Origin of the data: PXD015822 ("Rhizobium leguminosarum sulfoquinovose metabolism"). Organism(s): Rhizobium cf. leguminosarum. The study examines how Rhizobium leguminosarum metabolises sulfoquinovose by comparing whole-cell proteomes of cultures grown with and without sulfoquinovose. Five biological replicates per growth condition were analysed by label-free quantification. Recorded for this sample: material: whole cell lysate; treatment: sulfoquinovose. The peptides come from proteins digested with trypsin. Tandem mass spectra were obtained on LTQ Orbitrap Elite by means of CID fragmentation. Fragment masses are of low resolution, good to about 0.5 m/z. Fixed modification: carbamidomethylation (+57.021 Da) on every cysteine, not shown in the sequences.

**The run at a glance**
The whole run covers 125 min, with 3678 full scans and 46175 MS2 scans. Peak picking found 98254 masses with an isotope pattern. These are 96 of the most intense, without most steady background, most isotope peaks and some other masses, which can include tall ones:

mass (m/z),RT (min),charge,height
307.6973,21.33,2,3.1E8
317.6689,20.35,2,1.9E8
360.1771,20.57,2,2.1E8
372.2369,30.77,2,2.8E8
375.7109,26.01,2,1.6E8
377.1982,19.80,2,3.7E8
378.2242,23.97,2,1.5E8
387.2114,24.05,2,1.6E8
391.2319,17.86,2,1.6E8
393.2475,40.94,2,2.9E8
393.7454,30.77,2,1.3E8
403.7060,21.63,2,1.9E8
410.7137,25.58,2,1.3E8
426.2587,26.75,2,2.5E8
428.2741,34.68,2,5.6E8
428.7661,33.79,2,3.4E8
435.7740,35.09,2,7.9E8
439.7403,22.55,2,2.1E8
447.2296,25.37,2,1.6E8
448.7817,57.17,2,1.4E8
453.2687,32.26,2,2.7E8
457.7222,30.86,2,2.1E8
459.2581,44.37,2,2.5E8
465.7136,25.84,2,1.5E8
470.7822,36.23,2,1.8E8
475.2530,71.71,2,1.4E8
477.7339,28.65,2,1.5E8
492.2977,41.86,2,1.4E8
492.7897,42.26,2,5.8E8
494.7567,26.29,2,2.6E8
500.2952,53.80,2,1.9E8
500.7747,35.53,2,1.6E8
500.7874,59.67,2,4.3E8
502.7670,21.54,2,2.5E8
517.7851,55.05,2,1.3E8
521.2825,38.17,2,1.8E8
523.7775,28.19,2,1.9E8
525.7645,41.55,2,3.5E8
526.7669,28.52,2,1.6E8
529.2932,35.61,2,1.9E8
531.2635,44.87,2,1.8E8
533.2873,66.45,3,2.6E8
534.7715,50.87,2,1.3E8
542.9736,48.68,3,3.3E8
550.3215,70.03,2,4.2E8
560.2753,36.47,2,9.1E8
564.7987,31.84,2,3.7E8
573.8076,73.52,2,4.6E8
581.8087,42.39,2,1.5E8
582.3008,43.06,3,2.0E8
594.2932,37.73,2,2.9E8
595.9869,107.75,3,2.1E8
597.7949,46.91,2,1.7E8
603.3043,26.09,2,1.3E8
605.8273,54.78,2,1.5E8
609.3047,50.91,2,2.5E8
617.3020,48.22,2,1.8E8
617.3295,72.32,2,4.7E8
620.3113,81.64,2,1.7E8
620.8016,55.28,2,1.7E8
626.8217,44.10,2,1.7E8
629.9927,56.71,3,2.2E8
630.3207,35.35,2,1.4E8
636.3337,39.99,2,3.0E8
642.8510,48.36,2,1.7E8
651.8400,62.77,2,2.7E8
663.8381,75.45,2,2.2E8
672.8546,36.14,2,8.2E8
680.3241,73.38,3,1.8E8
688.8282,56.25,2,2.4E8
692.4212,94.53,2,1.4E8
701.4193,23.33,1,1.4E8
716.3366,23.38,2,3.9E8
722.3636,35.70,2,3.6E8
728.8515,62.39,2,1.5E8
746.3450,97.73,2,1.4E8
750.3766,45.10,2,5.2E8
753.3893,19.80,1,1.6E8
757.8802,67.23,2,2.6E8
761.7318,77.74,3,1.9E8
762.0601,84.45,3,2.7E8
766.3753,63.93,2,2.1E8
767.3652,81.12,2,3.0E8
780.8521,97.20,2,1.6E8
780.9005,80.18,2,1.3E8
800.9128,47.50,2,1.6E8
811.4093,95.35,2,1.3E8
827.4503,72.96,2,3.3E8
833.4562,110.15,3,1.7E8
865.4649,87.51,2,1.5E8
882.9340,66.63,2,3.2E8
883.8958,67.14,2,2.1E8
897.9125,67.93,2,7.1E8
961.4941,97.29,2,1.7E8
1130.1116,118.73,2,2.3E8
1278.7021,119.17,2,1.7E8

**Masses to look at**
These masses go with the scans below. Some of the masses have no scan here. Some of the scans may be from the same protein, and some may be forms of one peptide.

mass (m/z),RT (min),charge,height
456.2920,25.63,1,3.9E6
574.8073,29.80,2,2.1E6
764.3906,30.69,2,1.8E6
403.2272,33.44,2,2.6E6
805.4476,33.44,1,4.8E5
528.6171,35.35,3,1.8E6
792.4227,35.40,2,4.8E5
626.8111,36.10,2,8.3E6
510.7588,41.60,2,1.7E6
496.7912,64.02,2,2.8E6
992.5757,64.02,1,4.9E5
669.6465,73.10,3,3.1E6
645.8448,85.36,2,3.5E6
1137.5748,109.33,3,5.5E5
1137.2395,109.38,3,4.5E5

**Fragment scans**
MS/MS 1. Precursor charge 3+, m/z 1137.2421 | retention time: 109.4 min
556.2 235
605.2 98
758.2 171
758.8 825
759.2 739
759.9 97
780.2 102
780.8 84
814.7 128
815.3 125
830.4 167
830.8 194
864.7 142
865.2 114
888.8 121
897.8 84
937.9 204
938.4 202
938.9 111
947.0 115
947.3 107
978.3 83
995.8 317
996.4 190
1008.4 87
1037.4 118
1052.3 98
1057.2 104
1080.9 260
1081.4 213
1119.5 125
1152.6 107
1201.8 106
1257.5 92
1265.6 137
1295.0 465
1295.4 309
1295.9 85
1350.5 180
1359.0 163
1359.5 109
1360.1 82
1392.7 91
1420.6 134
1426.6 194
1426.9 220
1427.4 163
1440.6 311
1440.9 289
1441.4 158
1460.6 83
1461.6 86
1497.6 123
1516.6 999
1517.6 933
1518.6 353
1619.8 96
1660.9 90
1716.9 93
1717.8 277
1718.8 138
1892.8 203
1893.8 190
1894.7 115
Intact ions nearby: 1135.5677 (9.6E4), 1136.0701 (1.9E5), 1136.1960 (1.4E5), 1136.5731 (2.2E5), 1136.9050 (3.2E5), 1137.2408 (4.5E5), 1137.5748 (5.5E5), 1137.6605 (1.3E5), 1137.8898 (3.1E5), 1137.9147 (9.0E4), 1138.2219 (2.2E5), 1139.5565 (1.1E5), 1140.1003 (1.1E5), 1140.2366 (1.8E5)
Explained peaks: 1516.6 y14; 758.8 y14++; 1119.5 b11; 897.8 b17++; 947.0 b18++; 995.8 b19++; 1460.6 b14 or b28++; 1517.6 y14 isotope
Best hit: NSDPSLPASHLVEIVFSVPPNFEGGSIESVQR with an M+1 precursor
Confidence: very low, 25%
Other contenders: NSDPSLPASHLVEIVFSVPPN[Deamidated]FEGGSIESVQR, very low, 5%
A deamidated peptide is hard to tell from a heavier isotope of the unmodified one.
Source protein: Uncharacterized protein (HLI17_20510, A0A7Y2R781, Rhizobium laguerreae), if the peptide is right

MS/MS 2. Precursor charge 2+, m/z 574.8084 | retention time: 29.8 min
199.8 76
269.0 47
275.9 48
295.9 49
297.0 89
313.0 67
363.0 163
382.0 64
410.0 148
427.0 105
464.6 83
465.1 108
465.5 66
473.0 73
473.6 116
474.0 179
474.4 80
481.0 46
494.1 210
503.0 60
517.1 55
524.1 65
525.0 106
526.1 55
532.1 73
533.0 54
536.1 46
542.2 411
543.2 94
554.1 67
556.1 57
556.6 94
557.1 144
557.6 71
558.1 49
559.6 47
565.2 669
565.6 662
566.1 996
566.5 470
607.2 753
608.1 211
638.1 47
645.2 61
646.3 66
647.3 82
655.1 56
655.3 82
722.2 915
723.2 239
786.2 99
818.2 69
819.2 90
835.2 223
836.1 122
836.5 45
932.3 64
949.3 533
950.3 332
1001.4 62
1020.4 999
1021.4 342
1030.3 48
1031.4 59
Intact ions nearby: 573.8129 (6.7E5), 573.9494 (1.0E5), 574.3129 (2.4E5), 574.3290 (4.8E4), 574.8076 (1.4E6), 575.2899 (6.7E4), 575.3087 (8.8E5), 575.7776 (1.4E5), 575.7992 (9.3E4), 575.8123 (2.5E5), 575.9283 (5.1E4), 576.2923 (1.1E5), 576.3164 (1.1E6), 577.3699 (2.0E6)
Explained peaks: 275.9 y2; 363.0 y3; 494.1 y4; 607.2 y5; 722.2 y6; 835.2 y7; 949.3 y8; 1020.4 y9; 427.0 b4; 542.2 b5; 655.3 b6; 786.2 b7; 818.2 y7-NH3; 932.3 y8-NH3; 297.0 b3-NH3; 410.0 b4-NH3; 524.1 b5-H2O; 565.6 parent-H2O++; 543.2 b5 isotope; 608.1 y5 isotope; 723.2 y6 isotope; 836.1 y7 isotope; 950.3 y8 isotope; 1021.4 y9 isotope
Best hit: KANLDLMSTR
Confidence: very high, 99%
Source protein: Uncharacterized protein (HLI17_20510, A0A7Y2R781, Rhizobium laguerreae)

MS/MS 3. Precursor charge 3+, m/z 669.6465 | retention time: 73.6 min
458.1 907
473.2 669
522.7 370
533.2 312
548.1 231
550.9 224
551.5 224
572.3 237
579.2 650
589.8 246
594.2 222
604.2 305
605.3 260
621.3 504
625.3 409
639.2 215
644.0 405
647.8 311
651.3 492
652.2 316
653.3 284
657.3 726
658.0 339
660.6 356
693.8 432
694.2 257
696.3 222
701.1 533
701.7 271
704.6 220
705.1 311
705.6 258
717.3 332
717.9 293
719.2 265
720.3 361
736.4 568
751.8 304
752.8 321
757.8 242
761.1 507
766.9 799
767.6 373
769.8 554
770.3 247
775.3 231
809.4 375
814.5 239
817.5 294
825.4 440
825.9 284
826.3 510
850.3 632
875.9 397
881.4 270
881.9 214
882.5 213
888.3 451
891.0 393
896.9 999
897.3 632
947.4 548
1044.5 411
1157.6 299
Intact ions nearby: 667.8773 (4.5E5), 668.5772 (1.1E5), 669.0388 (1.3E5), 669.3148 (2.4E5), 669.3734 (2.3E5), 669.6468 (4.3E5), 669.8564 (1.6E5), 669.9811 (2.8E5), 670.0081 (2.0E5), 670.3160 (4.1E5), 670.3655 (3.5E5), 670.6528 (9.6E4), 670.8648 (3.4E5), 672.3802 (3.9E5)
Explained peaks: 458.1 y4; 621.3 y5; 736.4 y6; 850.3 y7; 896.9 y15++; 947.4 y16++; 1044.5 b9; 522.7 b9++; 1157.6 b10; 579.2 b10++; 693.8 b12++; 775.3 b13++; 881.4 b15++
Best hit: ITDDFHMIALNDYPDAR
Confidence: very high, 99%
Source protein: Uncharacterized protein (HLI17_20510, A0A7Y2R781, Rhizobium laguerreae)

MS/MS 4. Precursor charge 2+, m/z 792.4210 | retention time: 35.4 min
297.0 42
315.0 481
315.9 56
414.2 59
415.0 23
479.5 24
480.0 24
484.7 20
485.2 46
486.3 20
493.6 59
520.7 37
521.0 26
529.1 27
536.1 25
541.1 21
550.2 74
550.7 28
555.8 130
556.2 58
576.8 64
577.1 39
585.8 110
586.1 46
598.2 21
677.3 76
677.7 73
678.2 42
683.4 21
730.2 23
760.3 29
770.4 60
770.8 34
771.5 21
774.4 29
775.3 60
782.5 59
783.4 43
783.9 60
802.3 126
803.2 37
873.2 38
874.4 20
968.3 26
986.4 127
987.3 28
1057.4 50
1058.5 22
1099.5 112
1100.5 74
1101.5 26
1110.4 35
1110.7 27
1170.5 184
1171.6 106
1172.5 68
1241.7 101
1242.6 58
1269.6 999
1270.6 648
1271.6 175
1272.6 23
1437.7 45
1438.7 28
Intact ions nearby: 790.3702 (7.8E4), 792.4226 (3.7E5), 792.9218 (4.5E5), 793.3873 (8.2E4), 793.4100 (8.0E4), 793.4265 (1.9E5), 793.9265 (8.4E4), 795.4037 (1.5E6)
Explained peaks: 315.0 y3; 414.2 y4; 485.2 y5; 598.2 y6; 782.5 y8; 1110.7 y11; 555.8 y11++; 677.3 y13++; 802.3 b7; 873.2 b8; 986.4 b9; 1099.5 b10; 1170.5 b11; 585.8 b11++; 1269.6 b12; 1437.7 b14; 968.3 b9-H2O; 1241.7 a12; 415.0 y4 isotope; 486.3 y5 isotope; 803.2 b7 isotope; 874.4 b8 isotope; 987.3 b9 isotope; 1100.5 b10 isotope; 1171.6 b11 isotope; 1270.6 b12 isotope; 1438.7 b14 isotope
Best hit: TEQDRGDALIAVPAK
Confidence: very high, 99%
Source protein: Uncharacterized protein (HLI17_20510, A0A7Y2R781, Rhizobium laguerreae)

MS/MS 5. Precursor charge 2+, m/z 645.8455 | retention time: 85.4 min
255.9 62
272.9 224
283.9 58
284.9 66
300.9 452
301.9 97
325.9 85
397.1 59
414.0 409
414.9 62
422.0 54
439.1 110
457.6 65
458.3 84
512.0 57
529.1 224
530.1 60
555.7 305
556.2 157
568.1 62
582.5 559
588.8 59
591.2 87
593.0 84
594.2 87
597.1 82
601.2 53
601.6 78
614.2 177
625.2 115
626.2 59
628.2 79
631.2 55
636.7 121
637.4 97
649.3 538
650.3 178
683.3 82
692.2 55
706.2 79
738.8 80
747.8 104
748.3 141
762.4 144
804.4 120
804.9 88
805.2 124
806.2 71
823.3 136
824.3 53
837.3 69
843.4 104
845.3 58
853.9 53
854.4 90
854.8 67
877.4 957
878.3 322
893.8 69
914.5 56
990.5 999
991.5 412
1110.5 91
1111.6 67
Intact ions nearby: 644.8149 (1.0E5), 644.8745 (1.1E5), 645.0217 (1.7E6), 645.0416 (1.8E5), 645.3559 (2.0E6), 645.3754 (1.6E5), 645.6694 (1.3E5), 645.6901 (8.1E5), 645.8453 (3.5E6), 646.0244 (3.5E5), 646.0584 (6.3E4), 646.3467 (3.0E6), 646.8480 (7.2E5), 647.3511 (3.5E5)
Explained peaks: 439.1 y3; 649.3 y5; 762.4 y6; 877.4 y7; 990.5 y8; 588.8 y9++; 300.9 b2; 414.0 b3; 529.1 b4; 422.0 y3-NH3; 631.2 y5-H2O; 283.9 b2-NH3; 397.1 b3-NH3; 512.0 b4-NH3; 625.2 b5-NH3; 272.9 a2; 614.2 a5; 636.7 parent-H2O++; 414.9 b3 isotope; 530.1 b4 isotope; 626.2 b5-NH3 isotope; 650.3 y5 isotope; 878.3 y7 isotope; 991.5 y8 isotope
Best hit: NWIDIPITYR
Confidence: very high, 99%
Source protein: Uncharacterized protein (HLI17_20510, A0A7Y2R781, Rhizobium laguerreae)

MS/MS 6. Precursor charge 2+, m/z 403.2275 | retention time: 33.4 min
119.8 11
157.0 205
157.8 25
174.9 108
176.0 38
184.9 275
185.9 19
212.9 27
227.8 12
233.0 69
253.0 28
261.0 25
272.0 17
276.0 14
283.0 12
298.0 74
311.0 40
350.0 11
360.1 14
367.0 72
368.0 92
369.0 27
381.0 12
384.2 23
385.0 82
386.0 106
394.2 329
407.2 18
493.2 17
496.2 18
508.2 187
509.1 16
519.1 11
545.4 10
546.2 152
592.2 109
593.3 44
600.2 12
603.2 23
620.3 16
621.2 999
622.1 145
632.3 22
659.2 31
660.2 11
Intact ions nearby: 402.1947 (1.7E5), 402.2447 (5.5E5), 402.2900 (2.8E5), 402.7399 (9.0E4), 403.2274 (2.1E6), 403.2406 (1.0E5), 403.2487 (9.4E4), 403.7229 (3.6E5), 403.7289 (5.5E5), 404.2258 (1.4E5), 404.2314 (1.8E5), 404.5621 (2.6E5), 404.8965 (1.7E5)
Explained peaks: 508.2 y4; 621.2 y5; 311.0 y5++; 368.0 y6++; 184.9 b2; 298.0 b3; 659.2 b6; 603.2 y5-H2O; 157.0 a2; 394.2 parent-H2O++; 509.1 y4 isotope; 622.1 y5 isotope; 660.2 b6 isotope
Best hit: ALLTMEK
Confidence: high, 95%
Source protein: Uncharacterized protein (HLI17_20510, A0A7Y2R781, Rhizobium laguerreae)

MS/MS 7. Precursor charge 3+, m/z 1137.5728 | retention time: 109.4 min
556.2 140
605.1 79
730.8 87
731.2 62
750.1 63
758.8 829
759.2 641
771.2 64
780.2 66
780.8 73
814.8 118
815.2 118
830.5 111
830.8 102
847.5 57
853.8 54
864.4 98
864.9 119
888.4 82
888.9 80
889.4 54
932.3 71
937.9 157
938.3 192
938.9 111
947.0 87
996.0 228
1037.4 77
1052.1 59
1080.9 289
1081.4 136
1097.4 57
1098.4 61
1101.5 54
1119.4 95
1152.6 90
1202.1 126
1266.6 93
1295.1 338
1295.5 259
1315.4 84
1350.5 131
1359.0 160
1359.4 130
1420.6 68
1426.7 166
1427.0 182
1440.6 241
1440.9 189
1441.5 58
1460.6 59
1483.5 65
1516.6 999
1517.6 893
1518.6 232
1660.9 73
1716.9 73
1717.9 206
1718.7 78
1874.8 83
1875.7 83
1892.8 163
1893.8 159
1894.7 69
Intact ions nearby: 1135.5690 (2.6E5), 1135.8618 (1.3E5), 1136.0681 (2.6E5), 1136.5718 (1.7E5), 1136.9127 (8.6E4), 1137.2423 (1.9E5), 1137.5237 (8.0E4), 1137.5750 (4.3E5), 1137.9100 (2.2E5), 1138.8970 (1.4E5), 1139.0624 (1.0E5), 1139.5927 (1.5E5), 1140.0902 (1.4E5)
Explained peaks: 932.3 y9; 605.1 y11++; 1516.6 y14; 758.8 y14++; 1202.1 y22++; 847.5 y23+++; 1119.4 b11; 730.8 b14++; 780.8 b15++; 853.8 b16++; 1892.8 b18; 947.0 b18++; 996.0 b19++; 888.4 b17-H2O++; 1517.6 y14 isotope; 1893.8 b18 isotope
Best hit: NSDPSLPASHLVEIVFSVPPNFEGGSIESVQR with an M+2 precursor
Confidence: low, 50%
Other contenders: NSDPSLPASHLVEIVFSVPPN[Deamidated]FEGGSIESVQR with an M+1 precursor, very low, 35%
A deamidated peptide is hard to tell from a heavier isotope of the unmodified one.
Source protein: Uncharacterized protein (HLI17_20510, A0A7Y2R781, Rhizobium laguerreae)

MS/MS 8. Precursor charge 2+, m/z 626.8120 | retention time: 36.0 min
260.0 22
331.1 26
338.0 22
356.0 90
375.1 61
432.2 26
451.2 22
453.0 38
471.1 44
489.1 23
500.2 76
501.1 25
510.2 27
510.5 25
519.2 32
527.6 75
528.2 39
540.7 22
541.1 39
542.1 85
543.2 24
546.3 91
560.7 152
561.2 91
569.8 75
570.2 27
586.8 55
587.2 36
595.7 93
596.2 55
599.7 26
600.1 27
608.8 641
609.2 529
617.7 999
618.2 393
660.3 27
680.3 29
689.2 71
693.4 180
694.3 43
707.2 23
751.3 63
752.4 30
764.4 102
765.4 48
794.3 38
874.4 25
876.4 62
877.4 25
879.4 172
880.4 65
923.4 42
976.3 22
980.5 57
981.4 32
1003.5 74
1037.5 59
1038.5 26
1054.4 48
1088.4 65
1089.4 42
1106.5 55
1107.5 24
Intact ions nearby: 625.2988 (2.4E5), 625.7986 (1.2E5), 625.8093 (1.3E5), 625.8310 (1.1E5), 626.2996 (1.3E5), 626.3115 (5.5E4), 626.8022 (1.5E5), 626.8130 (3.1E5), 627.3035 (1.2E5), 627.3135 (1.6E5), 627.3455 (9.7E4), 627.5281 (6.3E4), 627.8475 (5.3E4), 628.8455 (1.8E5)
Explained peaks: 546.3 y5; 693.4 y6; 764.4 y7; 879.4 y8; 980.5 y9; 1037.5 y10; 569.8 y11++; 489.1 b6; 1106.5 b12; 560.7 y11-H2O++; 356.0 b5-H2O; 471.1 b6-H2O; 976.3 b11-NH3; 617.7 parent-H2O++; 694.3 y6 isotope; 765.4 y7 isotope; 880.4 y8 isotope; 981.4 y9 isotope; 1038.5 y10 isotope; 1107.5 b12 isotope
Best hit: GGTGTDAFNTAIK
Confidence: very high, 99%
Source protein: Uncharacterized protein (HLI17_20510, A0A7Y2R781, Rhizobium laguerreae)

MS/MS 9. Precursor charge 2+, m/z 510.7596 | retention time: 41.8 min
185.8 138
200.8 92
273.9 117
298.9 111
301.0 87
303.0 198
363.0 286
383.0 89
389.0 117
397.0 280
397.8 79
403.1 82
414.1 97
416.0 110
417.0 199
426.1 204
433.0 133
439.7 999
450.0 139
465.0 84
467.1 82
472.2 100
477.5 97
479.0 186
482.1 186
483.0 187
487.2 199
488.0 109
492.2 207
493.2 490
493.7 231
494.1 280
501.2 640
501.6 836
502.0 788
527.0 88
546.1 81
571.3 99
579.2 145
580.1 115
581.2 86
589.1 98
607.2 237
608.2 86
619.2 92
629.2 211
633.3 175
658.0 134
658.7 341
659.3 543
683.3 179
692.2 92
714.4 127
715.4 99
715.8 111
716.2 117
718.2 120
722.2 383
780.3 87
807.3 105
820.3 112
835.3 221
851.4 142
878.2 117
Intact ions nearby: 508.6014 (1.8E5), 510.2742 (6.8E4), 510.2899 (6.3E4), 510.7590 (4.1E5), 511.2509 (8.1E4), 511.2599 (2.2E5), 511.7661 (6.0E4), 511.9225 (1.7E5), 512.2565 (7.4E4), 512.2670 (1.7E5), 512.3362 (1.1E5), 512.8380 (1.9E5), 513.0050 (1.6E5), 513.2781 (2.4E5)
Relative to scan 2, the neutral mass is about 128.10 Da lighter. Shared peaks include that scan's y3, y4, y5, y6 and y7. Shifted by that mass: scan 2's b4 to 298.9 (b3 here), b5 to 414.1 (b4 here).
Explained peaks: 363.0 y3; 494.1 y4; 607.2 y5; 722.2 y6; 835.3 y7; 298.9 b3; 414.1 b4; 397.0 b4-NH3; 501.6 parent-H2O++; 608.2 y5 isotope
Best hit: ANLDLMSTR
Confidence: very high, 98%
Source protein: Uncharacterized protein (HLI17_20510, A0A7Y2R781, Rhizobium laguerreae)

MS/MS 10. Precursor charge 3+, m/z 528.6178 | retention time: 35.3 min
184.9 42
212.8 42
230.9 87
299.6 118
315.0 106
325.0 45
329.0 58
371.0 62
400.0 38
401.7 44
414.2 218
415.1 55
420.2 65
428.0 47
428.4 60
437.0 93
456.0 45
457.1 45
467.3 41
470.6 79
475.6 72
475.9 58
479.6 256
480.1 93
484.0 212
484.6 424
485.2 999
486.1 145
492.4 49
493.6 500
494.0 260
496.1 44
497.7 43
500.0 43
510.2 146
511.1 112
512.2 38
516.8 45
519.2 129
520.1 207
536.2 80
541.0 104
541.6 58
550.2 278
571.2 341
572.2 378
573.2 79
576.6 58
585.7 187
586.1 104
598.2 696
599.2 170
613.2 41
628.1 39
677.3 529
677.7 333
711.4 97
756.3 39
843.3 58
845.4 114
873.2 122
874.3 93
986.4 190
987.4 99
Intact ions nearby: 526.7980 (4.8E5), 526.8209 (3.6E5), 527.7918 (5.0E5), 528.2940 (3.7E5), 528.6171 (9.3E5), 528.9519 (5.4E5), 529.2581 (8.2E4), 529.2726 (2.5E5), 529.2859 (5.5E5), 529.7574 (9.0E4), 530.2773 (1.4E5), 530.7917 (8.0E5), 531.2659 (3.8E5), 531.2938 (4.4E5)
The same neutral mass as scan 4, at another charge and at about the same time. Recurring here: that scan's b8, b9, b11++, y3, y4, y5, y6 and y13++.
Explained peaks: 315.0 y3; 414.2 y4; 485.2 y5; 598.2 y6; 299.6 y6++; 711.4 y7; 677.3 y13++; 230.9 b2; 401.7 b7++; 873.2 b8; 437.0 b8++; 986.4 b9; 493.6 b9++; 550.2 b10++; 585.7 b11++; 467.3 y5-H2O; 456.0 b4-H2O; 428.0 b8-H2O++; 484.6 b9-H2O++; 415.1 y4 isotope; 486.1 y5 isotope; 599.2 y6 isotope; 987.4 b9 isotope
Best hit: TEQDRGDALIAVPAK
Confidence: very high, 99%
Source protein: Uncharacterized protein (HLI17_20510, A0A7Y2R781, Rhizobium laguerreae)

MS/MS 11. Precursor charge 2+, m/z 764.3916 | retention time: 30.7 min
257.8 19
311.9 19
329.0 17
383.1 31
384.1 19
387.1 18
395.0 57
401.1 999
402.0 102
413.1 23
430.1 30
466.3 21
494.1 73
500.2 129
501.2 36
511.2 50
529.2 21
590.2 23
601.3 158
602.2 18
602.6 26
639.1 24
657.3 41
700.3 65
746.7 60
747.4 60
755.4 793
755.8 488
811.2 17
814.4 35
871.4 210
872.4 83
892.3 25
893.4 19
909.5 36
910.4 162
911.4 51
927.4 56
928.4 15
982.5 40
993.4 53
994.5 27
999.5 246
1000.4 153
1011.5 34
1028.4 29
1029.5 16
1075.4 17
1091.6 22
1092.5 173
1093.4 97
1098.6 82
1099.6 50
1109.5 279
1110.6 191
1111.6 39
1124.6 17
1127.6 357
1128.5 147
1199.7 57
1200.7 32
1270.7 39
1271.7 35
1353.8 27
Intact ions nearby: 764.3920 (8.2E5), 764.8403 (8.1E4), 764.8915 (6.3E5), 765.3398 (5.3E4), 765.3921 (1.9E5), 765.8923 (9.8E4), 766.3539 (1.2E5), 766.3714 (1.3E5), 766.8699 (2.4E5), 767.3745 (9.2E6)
Explained peaks: 401.1 y3; 500.2 y4; 601.3 y5; 700.3 y6; 814.4 y7; 871.4 y8; 999.5 y9; 1098.6 y10; 1199.7 y11; 1270.7 y12; 430.1 b4; 529.2 b5; 657.3 b6; 927.4 b9; 1028.4 b10; 1127.6 b11; 383.1 y3-H2O; 982.5 y9-NH3; 413.1 b4-NH3; 511.2 b5-H2O; 909.5 b9-H2O; 910.4 b9-NH3; 1011.5 b10-NH3; 1109.5 b11-H2O; 755.4 parent-H2O++; 402.0 y3 isotope; 602.2 y5 isotope; 872.4 y8 isotope; 911.4 b9-NH3 isotope; 928.4 b9 isotope; 1000.4 y9 isotope; 1029.5 b10 isotope; 1128.5 b11 isotope; 1200.7 y11 isotope; 1271.7 y12 isotope
Best hit: QEATVQGNVTVPER
Confidence: very high, 99%
Source protein: Uncharacterized protein (HLI17_20510, A0A7Y2R781, Rhizobium laguerreae)

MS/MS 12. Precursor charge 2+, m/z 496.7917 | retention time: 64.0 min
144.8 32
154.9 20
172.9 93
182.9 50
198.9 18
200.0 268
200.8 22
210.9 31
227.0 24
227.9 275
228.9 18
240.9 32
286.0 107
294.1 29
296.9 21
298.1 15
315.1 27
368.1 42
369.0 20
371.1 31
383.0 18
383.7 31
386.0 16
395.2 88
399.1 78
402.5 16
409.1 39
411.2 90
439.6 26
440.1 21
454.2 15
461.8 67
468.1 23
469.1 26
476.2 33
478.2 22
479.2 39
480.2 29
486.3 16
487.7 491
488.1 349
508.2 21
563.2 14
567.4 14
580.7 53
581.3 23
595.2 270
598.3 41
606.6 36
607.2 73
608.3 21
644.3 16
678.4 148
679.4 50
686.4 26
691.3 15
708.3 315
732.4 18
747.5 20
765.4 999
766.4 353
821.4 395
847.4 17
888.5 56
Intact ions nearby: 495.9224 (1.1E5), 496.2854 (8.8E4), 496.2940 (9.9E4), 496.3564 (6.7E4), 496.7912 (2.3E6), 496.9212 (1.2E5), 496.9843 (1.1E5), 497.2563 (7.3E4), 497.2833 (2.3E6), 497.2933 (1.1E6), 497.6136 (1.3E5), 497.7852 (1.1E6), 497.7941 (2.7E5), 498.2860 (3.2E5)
Explained peaks: 294.1 y2; 395.2 y3; 678.4 y6; 765.4 y7; 227.9 b2; 315.1 b3; 598.3 b6; 476.2 y4-H2O; 368.1 b4-H2O; 581.3 b6-NH3; 200.0 a2; 487.7 parent-H2O++; 679.4 y6 isotope; 766.4 y7 isotope
Best hit: NLSALVTFK
Confidence: very high, 99%
Source protein: Uncharacterized protein (HLI17_20510, A0A7Y2R781, Rhizobium laguerreae)

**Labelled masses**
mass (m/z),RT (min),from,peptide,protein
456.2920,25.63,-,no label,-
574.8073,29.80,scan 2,KANLDLMSTR,Uncharacterized protein (A0A7Y2R781)
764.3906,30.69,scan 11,QEATVQGNVTVPER,Uncharacterized protein (A0A7Y2R781)
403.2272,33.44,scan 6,ALLTMEK,Uncharacterized protein (A0A7Y2R781)
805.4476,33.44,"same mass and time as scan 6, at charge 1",ALLTMEK,Uncharacterized protein (A0A7Y2R781)
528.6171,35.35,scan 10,TEQDRGDALIAVPAK,Uncharacterized protein (A0A7Y2R781)
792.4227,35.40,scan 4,TEQDRGDALIAVPAK,Uncharacterized protein (A0A7Y2R781)
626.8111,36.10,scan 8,GGTGTDAFNTAIK,Uncharacterized protein (A0A7Y2R781)
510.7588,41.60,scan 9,ANLDLMSTR,Uncharacterized protein (A0A7Y2R781)
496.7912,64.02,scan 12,NLSALVTFK,Uncharacterized protein (A0A7Y2R781)
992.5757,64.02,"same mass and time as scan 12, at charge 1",NLSALVTFK,Uncharacterized protein (A0A7Y2R781)
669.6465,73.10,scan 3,ITDDFHMIALNDYPDAR,Uncharacterized protein (A0A7Y2R781)
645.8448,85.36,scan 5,NWIDIPITYR,Uncharacterized protein (A0A7Y2R781)
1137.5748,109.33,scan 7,NSDPSLPASHLVEIVFSVPPNFEGGSIESVQR with an M+2 precursor (uncertain),Uncharacterized protein (A0A7Y2R781)
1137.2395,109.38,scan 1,NSDPSLPASHLVEIVFSVPPNFEGGSIESVQR with an M+1 precursor (only a guess),"Uncharacterized protein (A0A7Y2R781), if the peptide is right"

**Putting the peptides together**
- Scans 2, 3, 4, 5, 6, 7, 8, 9, 10, 11 and 12: 10 peptides of Uncharacterized protein (HLI17_20510, A0A7Y2R781, Rhizobium laguerreae). These scans cover residues 687-709, 711-742, 748-799 and 804-823 of its 835 residues. Scan 1 may belong here too.